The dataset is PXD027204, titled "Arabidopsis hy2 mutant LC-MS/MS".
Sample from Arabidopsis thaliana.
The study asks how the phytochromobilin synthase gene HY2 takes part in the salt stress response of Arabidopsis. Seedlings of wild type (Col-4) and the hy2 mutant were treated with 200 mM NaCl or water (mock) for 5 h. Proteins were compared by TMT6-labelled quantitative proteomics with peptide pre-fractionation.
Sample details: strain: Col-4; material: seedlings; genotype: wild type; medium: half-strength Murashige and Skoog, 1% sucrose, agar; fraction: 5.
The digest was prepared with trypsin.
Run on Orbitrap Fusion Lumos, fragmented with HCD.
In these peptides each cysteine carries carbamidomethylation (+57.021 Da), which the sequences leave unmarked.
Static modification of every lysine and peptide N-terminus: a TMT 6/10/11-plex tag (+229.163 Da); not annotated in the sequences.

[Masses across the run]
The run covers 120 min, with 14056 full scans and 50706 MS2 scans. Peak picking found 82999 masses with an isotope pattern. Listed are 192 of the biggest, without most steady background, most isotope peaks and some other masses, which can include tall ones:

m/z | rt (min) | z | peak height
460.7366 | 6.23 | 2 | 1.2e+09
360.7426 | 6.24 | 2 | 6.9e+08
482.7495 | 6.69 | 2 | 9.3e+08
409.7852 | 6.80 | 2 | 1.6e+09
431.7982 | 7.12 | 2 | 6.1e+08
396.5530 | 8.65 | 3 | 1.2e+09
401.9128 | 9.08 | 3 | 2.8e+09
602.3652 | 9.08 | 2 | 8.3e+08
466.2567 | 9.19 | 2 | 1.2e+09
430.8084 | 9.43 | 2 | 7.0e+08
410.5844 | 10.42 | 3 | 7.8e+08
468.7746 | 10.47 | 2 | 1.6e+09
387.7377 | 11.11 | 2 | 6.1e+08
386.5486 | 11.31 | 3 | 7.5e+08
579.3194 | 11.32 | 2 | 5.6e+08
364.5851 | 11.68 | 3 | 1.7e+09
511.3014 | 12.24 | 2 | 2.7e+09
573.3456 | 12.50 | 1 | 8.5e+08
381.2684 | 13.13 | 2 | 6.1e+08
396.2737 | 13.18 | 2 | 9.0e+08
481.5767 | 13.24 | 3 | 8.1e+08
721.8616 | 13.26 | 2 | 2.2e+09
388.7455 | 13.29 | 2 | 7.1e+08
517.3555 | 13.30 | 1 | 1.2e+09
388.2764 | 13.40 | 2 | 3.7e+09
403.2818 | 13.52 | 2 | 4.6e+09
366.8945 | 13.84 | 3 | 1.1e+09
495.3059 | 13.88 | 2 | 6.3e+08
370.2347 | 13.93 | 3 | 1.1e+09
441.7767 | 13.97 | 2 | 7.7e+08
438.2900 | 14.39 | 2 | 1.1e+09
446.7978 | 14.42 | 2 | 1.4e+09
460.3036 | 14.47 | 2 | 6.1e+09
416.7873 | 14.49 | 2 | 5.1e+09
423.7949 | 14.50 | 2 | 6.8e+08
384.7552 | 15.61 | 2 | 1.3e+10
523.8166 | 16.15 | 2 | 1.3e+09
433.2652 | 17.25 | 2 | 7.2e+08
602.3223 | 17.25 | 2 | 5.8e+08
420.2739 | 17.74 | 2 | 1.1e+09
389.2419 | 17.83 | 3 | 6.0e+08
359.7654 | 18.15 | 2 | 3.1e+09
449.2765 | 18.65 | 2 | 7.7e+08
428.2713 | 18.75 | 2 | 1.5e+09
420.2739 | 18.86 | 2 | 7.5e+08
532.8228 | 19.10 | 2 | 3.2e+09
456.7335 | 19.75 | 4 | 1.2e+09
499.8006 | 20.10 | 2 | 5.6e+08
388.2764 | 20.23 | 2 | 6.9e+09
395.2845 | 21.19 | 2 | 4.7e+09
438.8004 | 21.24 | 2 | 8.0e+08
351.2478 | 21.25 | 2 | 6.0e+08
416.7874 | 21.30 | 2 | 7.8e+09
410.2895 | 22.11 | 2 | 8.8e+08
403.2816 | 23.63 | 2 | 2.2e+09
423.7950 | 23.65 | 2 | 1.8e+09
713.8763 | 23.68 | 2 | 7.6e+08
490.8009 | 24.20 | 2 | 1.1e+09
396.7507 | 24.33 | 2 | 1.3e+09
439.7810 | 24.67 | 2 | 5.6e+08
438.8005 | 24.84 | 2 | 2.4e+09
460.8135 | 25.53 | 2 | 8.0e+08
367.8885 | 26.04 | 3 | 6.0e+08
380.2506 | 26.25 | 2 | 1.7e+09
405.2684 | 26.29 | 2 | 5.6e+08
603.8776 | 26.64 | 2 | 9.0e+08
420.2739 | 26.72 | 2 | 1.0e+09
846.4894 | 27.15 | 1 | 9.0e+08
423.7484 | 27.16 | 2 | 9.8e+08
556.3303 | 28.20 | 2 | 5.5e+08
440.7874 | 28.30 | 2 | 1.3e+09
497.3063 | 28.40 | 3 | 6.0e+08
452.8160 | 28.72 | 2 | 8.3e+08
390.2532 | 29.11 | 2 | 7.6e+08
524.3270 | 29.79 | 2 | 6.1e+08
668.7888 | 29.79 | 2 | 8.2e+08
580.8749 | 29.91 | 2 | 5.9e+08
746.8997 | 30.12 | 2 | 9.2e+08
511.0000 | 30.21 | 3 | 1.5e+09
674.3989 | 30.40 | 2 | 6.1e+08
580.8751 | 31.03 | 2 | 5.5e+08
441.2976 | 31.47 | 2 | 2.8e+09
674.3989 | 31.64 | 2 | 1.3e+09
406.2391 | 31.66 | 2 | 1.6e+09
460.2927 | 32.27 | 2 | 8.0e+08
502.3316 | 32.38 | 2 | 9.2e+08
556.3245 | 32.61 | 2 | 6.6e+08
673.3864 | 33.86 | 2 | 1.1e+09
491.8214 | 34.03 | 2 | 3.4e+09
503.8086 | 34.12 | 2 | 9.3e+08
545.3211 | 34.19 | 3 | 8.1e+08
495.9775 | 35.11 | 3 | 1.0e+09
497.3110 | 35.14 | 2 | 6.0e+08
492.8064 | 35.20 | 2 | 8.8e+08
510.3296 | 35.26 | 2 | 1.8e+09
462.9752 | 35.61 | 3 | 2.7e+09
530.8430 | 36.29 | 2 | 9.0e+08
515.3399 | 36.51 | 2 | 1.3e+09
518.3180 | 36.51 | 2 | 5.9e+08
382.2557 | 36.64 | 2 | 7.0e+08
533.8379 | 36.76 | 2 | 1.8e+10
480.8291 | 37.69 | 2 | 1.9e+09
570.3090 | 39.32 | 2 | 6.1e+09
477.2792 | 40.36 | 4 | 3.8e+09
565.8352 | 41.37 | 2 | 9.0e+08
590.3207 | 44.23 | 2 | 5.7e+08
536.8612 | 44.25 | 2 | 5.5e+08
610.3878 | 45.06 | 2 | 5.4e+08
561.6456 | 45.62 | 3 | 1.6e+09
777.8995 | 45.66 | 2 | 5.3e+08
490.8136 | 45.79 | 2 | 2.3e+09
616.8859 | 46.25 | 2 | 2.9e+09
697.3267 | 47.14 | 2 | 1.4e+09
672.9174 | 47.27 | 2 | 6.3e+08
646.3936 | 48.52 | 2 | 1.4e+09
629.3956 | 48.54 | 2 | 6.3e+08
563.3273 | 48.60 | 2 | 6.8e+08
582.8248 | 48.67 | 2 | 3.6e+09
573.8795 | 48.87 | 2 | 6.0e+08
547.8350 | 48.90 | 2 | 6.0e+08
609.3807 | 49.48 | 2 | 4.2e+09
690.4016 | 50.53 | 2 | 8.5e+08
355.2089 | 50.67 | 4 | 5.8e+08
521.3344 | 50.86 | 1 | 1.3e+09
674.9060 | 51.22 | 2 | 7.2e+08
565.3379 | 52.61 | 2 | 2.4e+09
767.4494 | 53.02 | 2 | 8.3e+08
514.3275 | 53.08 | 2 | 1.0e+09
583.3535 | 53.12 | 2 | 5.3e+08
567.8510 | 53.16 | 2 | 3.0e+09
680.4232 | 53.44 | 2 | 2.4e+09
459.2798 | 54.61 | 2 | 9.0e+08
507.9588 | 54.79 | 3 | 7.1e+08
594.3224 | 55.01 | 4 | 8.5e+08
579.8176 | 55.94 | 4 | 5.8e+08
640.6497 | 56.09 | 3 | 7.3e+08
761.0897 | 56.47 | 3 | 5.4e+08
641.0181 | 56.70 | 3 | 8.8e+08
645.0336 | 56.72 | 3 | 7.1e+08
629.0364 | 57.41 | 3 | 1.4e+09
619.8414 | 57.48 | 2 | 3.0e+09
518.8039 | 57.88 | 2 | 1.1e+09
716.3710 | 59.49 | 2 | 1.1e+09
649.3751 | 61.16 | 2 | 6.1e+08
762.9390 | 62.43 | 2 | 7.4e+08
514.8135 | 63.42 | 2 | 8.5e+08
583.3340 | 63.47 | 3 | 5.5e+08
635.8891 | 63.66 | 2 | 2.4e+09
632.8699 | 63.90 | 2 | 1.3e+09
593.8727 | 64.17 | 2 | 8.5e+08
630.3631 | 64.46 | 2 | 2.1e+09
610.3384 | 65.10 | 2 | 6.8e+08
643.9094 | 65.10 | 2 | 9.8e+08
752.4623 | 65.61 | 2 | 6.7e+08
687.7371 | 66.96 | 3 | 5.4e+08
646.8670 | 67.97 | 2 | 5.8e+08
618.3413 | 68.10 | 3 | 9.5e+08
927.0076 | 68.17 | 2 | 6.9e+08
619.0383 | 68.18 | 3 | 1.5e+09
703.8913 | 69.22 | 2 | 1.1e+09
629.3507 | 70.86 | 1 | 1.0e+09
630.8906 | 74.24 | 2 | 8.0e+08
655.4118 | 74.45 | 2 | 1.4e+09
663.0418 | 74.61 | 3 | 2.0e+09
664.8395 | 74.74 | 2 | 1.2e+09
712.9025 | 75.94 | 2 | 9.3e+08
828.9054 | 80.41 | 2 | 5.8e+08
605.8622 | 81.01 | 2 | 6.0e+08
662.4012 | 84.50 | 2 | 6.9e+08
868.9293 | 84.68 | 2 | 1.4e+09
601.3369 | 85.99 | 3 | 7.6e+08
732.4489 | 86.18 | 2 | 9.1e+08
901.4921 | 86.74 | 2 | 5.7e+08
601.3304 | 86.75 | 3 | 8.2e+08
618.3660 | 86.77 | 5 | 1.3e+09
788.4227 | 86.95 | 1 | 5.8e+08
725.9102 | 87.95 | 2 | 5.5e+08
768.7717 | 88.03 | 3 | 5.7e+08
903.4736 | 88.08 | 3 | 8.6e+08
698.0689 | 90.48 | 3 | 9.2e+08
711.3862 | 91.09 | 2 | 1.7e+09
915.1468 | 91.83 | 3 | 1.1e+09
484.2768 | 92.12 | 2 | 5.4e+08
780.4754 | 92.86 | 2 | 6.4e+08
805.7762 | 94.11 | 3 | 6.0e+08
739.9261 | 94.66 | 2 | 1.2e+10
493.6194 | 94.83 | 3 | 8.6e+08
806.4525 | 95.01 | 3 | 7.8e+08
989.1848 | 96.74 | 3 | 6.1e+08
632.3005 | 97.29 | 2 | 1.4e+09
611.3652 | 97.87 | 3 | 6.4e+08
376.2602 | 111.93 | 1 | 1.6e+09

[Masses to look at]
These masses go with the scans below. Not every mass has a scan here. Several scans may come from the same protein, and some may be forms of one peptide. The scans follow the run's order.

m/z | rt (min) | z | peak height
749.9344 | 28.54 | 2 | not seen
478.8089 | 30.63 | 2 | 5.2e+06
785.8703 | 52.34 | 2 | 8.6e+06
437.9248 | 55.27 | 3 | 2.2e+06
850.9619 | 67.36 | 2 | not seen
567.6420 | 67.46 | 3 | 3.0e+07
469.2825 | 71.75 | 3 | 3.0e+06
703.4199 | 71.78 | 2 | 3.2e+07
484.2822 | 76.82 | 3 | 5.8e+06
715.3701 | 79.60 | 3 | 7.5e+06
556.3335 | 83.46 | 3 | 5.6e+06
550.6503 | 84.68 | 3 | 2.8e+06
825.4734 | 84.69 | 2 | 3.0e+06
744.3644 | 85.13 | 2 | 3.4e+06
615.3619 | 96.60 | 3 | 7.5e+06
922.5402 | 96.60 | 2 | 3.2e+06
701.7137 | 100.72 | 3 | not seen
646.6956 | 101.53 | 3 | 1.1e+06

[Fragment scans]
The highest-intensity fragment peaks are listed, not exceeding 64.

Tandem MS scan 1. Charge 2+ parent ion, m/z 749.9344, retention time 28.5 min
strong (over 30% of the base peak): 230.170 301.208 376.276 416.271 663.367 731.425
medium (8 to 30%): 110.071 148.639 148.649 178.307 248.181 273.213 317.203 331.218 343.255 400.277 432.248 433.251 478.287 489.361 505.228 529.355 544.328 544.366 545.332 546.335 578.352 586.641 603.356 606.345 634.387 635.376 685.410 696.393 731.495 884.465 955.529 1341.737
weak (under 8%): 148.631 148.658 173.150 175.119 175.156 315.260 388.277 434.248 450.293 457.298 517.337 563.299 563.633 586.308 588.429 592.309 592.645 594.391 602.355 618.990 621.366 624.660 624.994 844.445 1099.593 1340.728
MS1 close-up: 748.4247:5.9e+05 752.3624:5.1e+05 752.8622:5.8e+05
Sequence: AVGSPENAPAK, probability 99%
Protein: Pyrophosphate--fructose 6-phosphate 1-phosphotransferase subunit beta 1 (PFP-BETA1, Q8W4M5)
Assignments: tag ion = 230.170; a1 = 273.213; b1 = 301.208; y1 = 376.276; b2 = 400.277; b3 = 457.298; b4 = 544.328; y3 = 544.366; b7 = 884.465; y9 = 1099.593

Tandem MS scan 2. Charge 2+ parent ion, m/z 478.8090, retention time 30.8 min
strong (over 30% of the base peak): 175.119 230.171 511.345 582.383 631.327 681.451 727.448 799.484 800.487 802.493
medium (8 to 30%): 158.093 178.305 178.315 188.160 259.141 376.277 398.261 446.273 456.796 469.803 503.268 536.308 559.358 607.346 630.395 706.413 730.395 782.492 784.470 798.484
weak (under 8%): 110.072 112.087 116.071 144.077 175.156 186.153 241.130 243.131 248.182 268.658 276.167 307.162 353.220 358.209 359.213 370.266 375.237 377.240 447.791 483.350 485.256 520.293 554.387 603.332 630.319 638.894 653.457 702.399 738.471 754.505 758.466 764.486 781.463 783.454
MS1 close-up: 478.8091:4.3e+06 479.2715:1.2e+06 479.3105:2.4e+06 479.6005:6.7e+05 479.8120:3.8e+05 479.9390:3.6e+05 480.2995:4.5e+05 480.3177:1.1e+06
Sequence: PALAVTR, probability 99%
Protein: Pyrophosphate--fructose 6-phosphate 1-phosphotransferase subunit beta 1 (PFP-BETA1, Q8W4M5)
Assignments: Imm-R-17 = 112.087; y1-17 = 158.093; y1 = 175.119; tag ion = 230.171; y2-17 = 259.141; y2 = 276.167; y3-17 = 358.209; a2 = 370.266; y3 = 375.237; b2 = 398.261; y4 = 446.273; precursor-18(2+) = 469.803; a3 = 483.350; b3 = 511.345; a4 = 554.387; y5 = 559.358; b4 = 582.383; y6 = 630.395; a5 = 653.457; b5 = 681.451; a6 = 754.505; b6-18 = 764.486; b6 = 782.492

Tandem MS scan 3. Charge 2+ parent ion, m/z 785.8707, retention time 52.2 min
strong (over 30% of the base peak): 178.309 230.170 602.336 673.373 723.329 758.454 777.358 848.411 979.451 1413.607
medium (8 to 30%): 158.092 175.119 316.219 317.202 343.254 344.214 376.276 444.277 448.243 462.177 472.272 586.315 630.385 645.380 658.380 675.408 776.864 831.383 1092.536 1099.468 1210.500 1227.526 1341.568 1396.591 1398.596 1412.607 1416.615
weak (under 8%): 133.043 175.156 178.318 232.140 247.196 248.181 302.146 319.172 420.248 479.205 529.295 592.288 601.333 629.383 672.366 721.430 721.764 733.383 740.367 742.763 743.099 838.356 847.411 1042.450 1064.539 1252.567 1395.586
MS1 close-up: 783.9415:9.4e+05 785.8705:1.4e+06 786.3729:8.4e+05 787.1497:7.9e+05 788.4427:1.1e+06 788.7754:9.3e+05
Sequence: NQGGFDMICSGR, probability 99%
Protein: Pyrophosphate--fructose 6-phosphate 1-phosphotransferase subunit beta 1 (PFP-BETA1, Q8W4M5) (or a close relative)
Assignments: Imm-C(cam) = 133.043; y1-17 = 158.092; y1 = 175.119; tag ion = 230.170; y2 = 232.140; y3-17 = 302.146; a1 = 316.219; y3 = 319.172; b1 = 344.214; a2 = 444.277; y4-17 = 462.177; b2 = 472.272; y4 = 479.205; b3 = 529.295; b4 = 586.315; y5 = 592.288; y6 = 723.329; b5 = 733.383; precursor-18(2+) = 776.864; precursor-17(2+) = 777.358; b6-17 = 831.383; y7 = 838.356; b6 = 848.411; b7 = 979.451; y9 = 1042.450; a8 = 1064.539; b8 = 1092.536; y10 = 1099.468; y11-17 = 1210.500; y11 = 1227.526; b9 = 1252.567

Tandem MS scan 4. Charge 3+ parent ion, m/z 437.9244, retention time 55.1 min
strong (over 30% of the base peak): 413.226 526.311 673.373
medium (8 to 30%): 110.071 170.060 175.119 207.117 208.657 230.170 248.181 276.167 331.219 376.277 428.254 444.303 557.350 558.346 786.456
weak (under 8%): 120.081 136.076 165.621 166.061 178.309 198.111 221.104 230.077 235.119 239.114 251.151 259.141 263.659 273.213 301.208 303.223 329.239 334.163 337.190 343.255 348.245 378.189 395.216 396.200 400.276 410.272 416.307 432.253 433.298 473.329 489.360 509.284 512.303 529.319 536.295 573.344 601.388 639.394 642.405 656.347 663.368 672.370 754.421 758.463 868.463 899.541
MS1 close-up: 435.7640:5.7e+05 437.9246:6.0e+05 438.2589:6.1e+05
Sequence: TINDLIHTR, probability 99%
Protein: Cysteine--tRNA ligase, chloroplastic/mitochondrial (SYCO, F4IPY2)
Assignments: Imm-H = 110.071; y1 = 175.119; y3-18(2+) = 198.111; y3(2+) = 207.117; internal HT-18 = 221.104; internal ND = 230.077; tag ion = 230.170; internal HT = 239.114; internal IH = 251.151; y2-17 = 259.141; y4(2+) = 263.659; y2 = 276.167; a1 = 303.223; b1 = 331.219; y3-18 = 395.216; y3-17 = 396.200; y3 = 413.226; a2 = 416.307; precursor-17(3+) = 432.253; b2 = 444.303; y4-17 = 509.284; y4 = 526.311; b3 = 558.346; y5 = 639.394; b4-17 = 656.347; b4 = 673.373; y6 = 754.421; a5 = 758.463; b5 = 786.456; y7 = 868.463; b6 = 899.541

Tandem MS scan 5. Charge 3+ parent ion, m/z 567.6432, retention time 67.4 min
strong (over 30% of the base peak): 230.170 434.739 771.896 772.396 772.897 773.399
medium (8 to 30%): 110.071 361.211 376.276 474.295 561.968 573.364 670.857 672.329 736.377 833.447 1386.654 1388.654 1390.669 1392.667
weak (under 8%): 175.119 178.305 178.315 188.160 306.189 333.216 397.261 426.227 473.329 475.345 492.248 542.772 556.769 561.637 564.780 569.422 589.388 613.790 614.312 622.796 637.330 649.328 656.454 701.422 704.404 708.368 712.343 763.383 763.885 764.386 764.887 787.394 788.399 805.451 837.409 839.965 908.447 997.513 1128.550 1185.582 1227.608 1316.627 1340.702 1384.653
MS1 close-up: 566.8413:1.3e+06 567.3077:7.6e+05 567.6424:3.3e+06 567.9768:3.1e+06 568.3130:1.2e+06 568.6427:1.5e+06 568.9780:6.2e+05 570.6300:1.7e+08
Sequence: no confident match

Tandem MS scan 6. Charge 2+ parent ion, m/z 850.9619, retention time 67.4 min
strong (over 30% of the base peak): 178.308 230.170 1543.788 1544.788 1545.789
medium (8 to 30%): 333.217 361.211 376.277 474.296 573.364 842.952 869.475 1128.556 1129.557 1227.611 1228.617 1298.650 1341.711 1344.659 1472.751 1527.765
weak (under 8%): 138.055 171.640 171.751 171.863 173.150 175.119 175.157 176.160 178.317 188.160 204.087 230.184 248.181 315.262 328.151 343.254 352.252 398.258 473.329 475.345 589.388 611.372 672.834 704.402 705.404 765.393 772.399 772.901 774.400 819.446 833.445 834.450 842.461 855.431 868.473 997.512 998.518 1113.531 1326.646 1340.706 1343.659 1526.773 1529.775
Sequence: MIVMLQPYGYTR, probability 45%
Protein: Putative ubiquitin-like protein (At4g02950, Q9ZT93), if the peptide is right
Assignments: y1 = 175.119; tag ion = 230.170; a1 = 333.217; b1 = 361.211; b2 = 474.296; b3 = 573.364; b4 = 704.402; y8 = 997.512; y8 M+1 = 998.518; y9 = 1128.556; y10 = 1227.611; y11 = 1340.706

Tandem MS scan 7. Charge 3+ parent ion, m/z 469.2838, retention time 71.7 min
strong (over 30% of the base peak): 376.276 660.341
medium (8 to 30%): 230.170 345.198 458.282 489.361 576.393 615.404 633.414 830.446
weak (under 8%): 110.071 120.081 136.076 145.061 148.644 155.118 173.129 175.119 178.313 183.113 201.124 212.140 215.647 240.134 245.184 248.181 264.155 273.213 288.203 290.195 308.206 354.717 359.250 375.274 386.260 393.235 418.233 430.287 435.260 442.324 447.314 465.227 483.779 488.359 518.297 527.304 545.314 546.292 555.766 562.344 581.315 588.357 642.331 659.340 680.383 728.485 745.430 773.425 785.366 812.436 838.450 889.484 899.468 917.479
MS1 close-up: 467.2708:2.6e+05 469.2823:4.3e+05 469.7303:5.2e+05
Sequence: DISDLGSLK, probability 99%
Protein: Tagatose-6-phosphate ketose/aldose isomerase, putative (Mog1/PsbP/DUF1795-like photosystem II reaction center PsbP family protein) (At5g27390, A0A1P8BEU1)
Assignments: internal GS = 145.061; internal IS-28 = 173.129; internal IS-18 = 183.113; internal IS = 201.124; tag ion = 230.170; y2(2+) = 245.184; y4-18(2+) = 308.206; b1 = 345.198; y1-17 = 359.250; y1 = 376.276; a2 = 430.287; b2 = 458.282; y2 = 489.361; b3-18 = 527.304; b3 = 545.314; y3 = 576.393; y4-18 = 615.404; y4 = 633.414; b4-18 = 642.331; b4 = 660.341; y5-18 = 728.485; a5 = 745.430; b5 = 773.425; b6-18 = 812.436; b6 = 830.446; a7 = 889.484; b7-18 = 899.468; b7 = 917.479

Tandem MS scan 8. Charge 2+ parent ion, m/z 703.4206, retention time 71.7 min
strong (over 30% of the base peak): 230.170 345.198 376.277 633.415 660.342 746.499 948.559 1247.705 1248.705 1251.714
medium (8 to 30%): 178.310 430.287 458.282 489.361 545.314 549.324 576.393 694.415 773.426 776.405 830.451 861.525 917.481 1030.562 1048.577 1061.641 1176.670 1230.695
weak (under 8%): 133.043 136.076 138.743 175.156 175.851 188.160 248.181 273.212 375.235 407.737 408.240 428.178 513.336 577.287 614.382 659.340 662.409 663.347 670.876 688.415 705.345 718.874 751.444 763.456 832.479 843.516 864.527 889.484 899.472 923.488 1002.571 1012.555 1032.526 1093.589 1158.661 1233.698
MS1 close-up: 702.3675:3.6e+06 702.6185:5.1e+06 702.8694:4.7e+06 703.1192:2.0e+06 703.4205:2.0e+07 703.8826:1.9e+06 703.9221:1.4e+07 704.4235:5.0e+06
Same neutral mass as scan 7, at another charge and at about the same time. Shared peaks include that scan's b4, b5, b6, b7, y1, y2, y3 and y4.
Sequence: DISDLGSLK, probability 99%
Protein: Tagatose-6-phosphate ketose/aldose isomerase, putative (Mog1/PsbP/DUF1795-like photosystem II reaction center PsbP family protein) (At5g27390, A0A1P8BEU1)
Assignments: tag ion = 230.170; b1 = 345.198; y1 = 376.277; a2 = 430.287; b2 = 458.282; y2 = 489.361; b3 = 545.314; y3 = 576.393; y4 = 633.415; b4 = 660.342; precursor-18(2+) = 694.415; y5 = 746.499; b5 = 773.426; b6 = 830.451; y6-18 = 843.516; y6 = 861.525; a7 = 889.484; b7-18 = 899.472; b7 = 917.481; y7 = 948.559; a8 = 1002.571; b8-18 = 1012.555; b8 = 1030.562; y8 = 1061.641
Further peaks fit a co-eluting peptide: GYVLTCVAYPQSDCVIHTHK, 4+, precursor 702.37. Ions: y2 = 513.336; b3 = 549.324; y3 = 614.382; b4 = 662.409; y4 = 751.444; b5 = 763.456; y5 = 864.527; b6 = 923.488; b8 = 1093.589

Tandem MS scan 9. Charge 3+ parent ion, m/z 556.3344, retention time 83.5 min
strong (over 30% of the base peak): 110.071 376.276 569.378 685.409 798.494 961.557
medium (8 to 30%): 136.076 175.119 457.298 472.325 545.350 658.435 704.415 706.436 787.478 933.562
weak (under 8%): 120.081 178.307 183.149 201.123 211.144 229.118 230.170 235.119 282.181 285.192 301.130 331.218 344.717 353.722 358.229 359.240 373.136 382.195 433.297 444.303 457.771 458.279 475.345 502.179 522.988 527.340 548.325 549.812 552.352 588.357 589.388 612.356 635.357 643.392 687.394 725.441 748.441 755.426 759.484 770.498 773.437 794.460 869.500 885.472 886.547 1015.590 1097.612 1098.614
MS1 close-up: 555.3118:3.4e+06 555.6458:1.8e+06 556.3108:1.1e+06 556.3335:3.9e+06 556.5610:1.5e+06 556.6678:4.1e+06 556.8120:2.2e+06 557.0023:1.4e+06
Sequence: QVIDLYHPLALR, probability 99%
Protein: Cysteine--tRNA ligase, chloroplastic/mitochondrial (SYCO, F4IPY2)
Assignments: Imm-H = 110.071; Imm-Y = 136.076; y1 = 175.119; internal PL-28 = 183.149; internal ID-28 = 201.123; internal PL = 211.144; internal ID = 229.118; tag ion = 230.170; internal HP = 235.119; internal PLA = 282.181; y5(2+) = 285.192; internal YH = 301.130; y6(2+) = 353.722; b1 = 358.229; y3 = 359.240; b2 = 457.298; y4 = 472.325; b7(2+) = 549.812; y5-17 = 552.352; y5 = 569.378; b4 = 685.409; y6 = 706.436; a5 = 770.498; b5 = 798.494; y7 = 869.500; a6 = 933.562; b6 = 961.557; y9 = 1097.612; b7 = 1098.614

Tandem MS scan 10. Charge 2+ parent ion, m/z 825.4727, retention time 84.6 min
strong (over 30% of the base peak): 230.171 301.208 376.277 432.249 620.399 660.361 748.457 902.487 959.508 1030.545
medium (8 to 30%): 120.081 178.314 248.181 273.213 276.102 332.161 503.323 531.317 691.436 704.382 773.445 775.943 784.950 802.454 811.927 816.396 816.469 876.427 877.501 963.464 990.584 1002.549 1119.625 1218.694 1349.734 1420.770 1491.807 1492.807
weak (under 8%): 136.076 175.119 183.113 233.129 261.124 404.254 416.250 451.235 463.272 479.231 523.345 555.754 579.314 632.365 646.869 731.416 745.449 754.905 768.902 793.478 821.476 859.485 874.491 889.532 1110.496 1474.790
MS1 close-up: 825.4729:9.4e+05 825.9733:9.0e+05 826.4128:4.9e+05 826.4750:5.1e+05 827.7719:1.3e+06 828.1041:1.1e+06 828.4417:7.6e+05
Sequence: AMVELEGAPFK, probability 99%
Protein: Pyrophosphate--fructose 6-phosphate 1-phosphotransferase subunit beta 1 (PFP-BETA1, Q8W4M5) (or a close relative)
Assignments: Imm-F = 120.081; tag ion = 230.171; a1 = 273.213; b1 = 301.208; y1 = 376.277; a2 = 404.254; b2 = 432.249; a3 = 503.323; y2 = 523.345; b3 = 531.317; y3 = 620.399; a4 = 632.365; b4 = 660.361; y4 = 691.436; a5 = 745.449; y5 = 748.457; b5 = 773.445; precursor-18(2+) = 816.469; y6-18 = 859.485; a6 = 874.491; y6 = 877.501; b6 = 902.487; b7 = 959.508; y7 = 990.584; a8 = 1002.549; b8 = 1030.545; y8 = 1119.625; y9 = 1218.694; y10 = 1349.734

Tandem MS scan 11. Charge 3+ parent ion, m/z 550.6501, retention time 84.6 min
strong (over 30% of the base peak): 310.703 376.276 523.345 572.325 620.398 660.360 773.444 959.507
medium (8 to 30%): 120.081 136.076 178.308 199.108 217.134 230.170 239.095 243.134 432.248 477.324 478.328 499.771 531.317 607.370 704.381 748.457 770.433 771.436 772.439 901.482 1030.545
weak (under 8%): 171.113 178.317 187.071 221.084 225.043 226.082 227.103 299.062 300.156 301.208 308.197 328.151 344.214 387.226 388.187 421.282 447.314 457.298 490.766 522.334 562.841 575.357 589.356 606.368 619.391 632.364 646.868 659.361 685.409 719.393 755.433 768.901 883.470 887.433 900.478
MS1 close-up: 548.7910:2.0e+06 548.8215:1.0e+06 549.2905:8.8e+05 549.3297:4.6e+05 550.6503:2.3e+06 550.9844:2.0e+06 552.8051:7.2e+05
Same neutral mass as scan 10, at another charge and at about the same time. Shared peaks include scan 10's b4, b5, b7, b8, y1, y2, y3 and y5.
Sequence: AMVELEGAPFK, probability 99%
Protein: Pyrophosphate--fructose 6-phosphate 1-phosphotransferase subunit beta 1 (PFP-BETA1, Q8W4M5) (or a close relative)
Assignments: Imm-F = 120.081; internal EG = 187.071; tag ion = 230.170; internal EL = 243.134; internal LEG = 300.156; b1 = 301.208; y3(2+) = 310.703; y1 = 376.276; b2 = 432.248; y2 = 523.345; b3 = 531.317; y3 = 620.398; a4 = 632.364; b4 = 660.360; y5 = 748.457; b5-18 = 755.433; b5 = 773.444; b7 = 959.507; b8 = 1030.545

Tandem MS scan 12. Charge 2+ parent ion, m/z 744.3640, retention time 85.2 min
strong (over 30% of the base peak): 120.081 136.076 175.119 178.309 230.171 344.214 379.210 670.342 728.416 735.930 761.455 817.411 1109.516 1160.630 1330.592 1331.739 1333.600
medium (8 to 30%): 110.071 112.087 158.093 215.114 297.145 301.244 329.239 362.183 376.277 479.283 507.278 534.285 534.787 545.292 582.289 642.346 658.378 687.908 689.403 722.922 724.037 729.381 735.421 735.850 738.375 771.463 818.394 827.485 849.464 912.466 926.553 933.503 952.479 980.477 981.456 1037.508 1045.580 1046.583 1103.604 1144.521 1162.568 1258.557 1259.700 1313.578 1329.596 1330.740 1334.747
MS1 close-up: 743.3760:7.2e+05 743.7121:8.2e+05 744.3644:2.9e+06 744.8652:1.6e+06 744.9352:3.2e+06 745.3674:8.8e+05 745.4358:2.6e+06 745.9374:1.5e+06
Sequence: NYYFYEFGR, probability 99%
Protein: Tagatose-6-phosphate ketose/aldose isomerase, putative (Mog1/PsbP/DUF1795-like photosystem II reaction center PsbP family protein) (At5g27390, A0A1P8BEU1)
Assignments: Imm-R-17 = 112.087; Imm-F = 120.081; Imm-Y = 136.076; y1-17 = 158.093; y1 = 175.119; y2-17 = 215.114; tag ion = 230.171; b1 = 344.214; y3-17 = 362.183; y3 = 379.210; a2 = 479.283; b2 = 507.278; a3 = 642.346; b3 = 670.342; precursor-17(2+) = 735.850; b4 = 817.411; y6 = 818.394; a5 = 952.479; b5 = 980.477; y7 = 981.456; b6 = 1109.516; y8 = 1144.521
Further peaks fit a co-eluting peptide: VGGLGDVVTSLSR, 2+, precursor 744.93. Ions: b6 = 728.416; y7 = 761.455; b7 = 827.485; b8 = 926.553; y9 = 933.503; y10 = 1046.583; y11 = 1103.604; y12 = 1160.630

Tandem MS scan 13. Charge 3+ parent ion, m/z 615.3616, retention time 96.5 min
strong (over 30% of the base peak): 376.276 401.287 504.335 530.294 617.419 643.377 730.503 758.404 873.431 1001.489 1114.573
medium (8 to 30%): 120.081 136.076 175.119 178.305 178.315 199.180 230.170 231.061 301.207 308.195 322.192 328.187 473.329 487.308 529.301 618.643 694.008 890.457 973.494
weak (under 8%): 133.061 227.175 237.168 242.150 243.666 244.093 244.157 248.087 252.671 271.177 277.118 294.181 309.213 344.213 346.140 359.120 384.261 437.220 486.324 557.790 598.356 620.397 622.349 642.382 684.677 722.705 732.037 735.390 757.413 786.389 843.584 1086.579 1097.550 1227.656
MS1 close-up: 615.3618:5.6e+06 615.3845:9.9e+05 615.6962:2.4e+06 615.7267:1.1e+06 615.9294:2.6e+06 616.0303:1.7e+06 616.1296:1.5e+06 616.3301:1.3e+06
Sequence: NWLDDQLLLQK, probability 99%
Protein: Alpha-N-acetylglucosaminidase (NAGLU, Q9FNA3)
Assignments: internal LL-28 = 199.180; internal LL = 227.175; tag ion = 230.170; internal DD = 231.061; internal QL = 242.150; internal DQ = 244.093; y2-17(2+) = 244.157; y2(2+) = 252.671; y3(2+) = 309.213; b1 = 344.213; internal DDQ = 359.120; y1 = 376.276; y6(2+) = 486.324; y2-17 = 487.308; y2 = 504.335; b2 = 530.294; y3 = 617.419; b3 = 643.377; y4 = 730.503; b4 = 758.404; y5 = 843.584; b5 = 873.431; a6 = 973.494; b6 = 1001.489; a7 = 1086.579; b7-17 = 1097.550; b7 = 1114.573; b8 = 1227.656

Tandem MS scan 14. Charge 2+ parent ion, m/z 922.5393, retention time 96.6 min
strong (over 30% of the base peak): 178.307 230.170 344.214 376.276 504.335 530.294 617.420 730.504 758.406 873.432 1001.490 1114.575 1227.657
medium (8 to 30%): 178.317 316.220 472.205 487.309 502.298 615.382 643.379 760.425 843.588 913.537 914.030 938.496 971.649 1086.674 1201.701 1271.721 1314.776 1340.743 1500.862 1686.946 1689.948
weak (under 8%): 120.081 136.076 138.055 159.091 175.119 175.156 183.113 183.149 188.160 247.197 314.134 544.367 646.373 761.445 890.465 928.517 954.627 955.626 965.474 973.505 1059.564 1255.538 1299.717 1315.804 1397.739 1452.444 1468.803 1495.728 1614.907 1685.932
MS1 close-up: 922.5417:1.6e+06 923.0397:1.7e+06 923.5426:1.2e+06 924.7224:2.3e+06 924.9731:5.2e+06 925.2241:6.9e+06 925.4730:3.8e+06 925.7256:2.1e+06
Same neutral mass as scan 13, in a different charge state and at about the same time. The peaks in common include scan 13's b6, b7, b8, y1, y2, y3, y4 and y5.
Sequence: NWLDDQLLLQK, probability 99%
Protein: Alpha-N-acetylglucosaminidase (NAGLU, Q9FNA3)
Assignments: Imm-W = 159.091; tag ion = 230.170; a1 = 316.220; b1 = 344.214; y1 = 376.276; internal LDDQ = 472.205; y2-17 = 487.309; a2 = 502.298; y2 = 504.335; b2 = 530.294; a3 = 615.382; y3 = 617.420; b3 = 643.379; y4 = 730.504; b4 = 758.406; y5 = 843.588; b5 = 873.432; precursor-18(2+) = 913.537; precursor-17(2+) = 914.030; y6-17 = 954.627; y6-17 M+1 = 955.626; y6 = 971.649; b6 = 1001.490; y7 = 1086.674; b7 = 1114.575; y8 = 1201.701; b8 = 1227.657; y9 = 1314.776; b9 = 1340.743; b10 = 1468.803; y10 = 1500.862

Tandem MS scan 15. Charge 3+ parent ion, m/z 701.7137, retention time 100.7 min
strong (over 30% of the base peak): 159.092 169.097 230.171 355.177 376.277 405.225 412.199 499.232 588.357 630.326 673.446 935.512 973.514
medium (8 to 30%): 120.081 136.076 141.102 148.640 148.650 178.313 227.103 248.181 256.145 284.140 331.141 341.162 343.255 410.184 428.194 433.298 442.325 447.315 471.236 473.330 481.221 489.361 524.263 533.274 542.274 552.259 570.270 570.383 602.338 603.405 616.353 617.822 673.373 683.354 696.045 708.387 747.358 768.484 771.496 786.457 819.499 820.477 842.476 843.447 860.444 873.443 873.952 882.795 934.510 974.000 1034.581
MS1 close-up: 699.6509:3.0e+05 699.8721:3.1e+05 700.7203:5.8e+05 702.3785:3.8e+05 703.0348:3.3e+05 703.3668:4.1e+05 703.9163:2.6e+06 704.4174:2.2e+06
Sequence: not identified

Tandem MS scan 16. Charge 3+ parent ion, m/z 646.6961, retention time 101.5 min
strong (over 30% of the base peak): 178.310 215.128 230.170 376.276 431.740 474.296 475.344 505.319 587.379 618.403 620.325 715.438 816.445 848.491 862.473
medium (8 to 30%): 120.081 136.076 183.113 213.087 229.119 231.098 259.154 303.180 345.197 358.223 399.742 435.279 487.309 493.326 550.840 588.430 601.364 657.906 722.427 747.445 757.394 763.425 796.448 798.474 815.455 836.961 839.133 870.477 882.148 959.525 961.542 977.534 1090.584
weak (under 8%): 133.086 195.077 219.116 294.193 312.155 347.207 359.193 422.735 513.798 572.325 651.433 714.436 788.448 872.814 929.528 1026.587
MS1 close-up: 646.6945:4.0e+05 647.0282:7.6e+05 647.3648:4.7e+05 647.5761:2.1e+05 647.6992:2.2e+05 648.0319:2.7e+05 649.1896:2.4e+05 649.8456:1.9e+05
Sequence: MLIQM[+15.9949]VETELEK, probability 99%
Protein: Pyrophosphate--fructose 6-phosphate 1-phosphotransferase subunit beta 1 (PFP-BETA1, Q8W4M5) (or a close relative)
Assignments: internal ET-18 = 213.087; internal VE = 229.119; tag ion = 230.170; internal ET = 231.098; y1 = 376.276; b2 = 474.296; y2-18 = 487.309; y2 = 505.319; b3 = 587.379; y3 = 618.403; b4 = 715.438; y4 = 747.445; b5-64 = 798.474; y5 = 848.491; b5 = 862.473; y6-18 = 959.525; b6 = 961.542; y6 = 977.534; b7-64 = 1026.587; b7 = 1090.584

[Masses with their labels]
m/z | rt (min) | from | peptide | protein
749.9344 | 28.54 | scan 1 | AVGSPENAPAK | PFP-BETA1
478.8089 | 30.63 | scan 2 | PALAVTR | PFP-BETA1
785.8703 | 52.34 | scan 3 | NQGGFDMICSGR | PFP-BETA1 (or a close relative)
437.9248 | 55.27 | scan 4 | TINDLIHTR | SYCO
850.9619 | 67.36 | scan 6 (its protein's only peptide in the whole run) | MIVMLQPYGYTR (only a guess) | Putative ubiquitin-like protein (Q9ZT93), if the peptide is right (rests on one peptide)
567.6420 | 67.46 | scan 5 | unassigned | -
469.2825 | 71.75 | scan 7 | DISDLGSLK | Tagatose-6-phosphate ketose/aldose isomerase, putative (Mog1/PsbP/DUF1795-like photosystem II reaction center PsbP family protein) (A0A1P8BEU1)
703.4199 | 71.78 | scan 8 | DISDLGSLK | Tagatose-6-phosphate ketose/aldose isomerase, putative (Mog1/PsbP/DUF1795-like photosystem II reaction center PsbP family protein) (A0A1P8BEU1)
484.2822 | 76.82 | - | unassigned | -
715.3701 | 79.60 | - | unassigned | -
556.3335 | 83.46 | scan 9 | QVIDLYHPLALR | SYCO
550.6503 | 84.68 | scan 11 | AMVELEGAPFK | PFP-BETA1 (or a close relative)
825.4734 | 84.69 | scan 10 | AMVELEGAPFK | PFP-BETA1 (or a close relative)
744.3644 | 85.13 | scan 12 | NYYFYEFGR | Tagatose-6-phosphate ketose/aldose isomerase, putative (Mog1/PsbP/DUF1795-like photosystem II reaction center PsbP family protein) (A0A1P8BEU1)
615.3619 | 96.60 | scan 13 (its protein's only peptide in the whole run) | NWLDDQLLLQK | NAGLU (rests on one peptide)
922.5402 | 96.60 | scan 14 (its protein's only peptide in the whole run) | NWLDDQLLLQK | NAGLU (rests on one peptide)
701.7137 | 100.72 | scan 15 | unassigned | -
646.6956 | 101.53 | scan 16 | MLIQM[+15.9949]VETELEK | PFP-BETA1 (or a close relative)

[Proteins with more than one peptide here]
- Scans 1, 2, 3, 10, 11 and 16: 5 peptides of Pyrophosphate--fructose 6-phosphate 1-phosphotransferase subunit beta 1 (PFP-BETA1, Q8W4M5). These scans cover residues 3-9, 13-23, 158-169, 409-420 and 514-524 of its 566 residues. 3 of the peptides could also come from a close relative.
- Scans 4 and 9: 2 peptides of Cysteine--tRNA ligase, chloroplastic/mitochondrial (SYCO, F4IPY2). These scans cover residues 341-352 and 442-450 of its 563 residues.
- Scans 7, 8 and 12: 2 peptides of Tagatose-6-phosphate ketose/aldose isomerase, putative (Mog1/PsbP/DUF1795-like photosystem II reaction center PsbP family protein) (At5g27390, A0A1P8BEU1). These scans cover residues 151-159 and 188-196 of its 272 residues.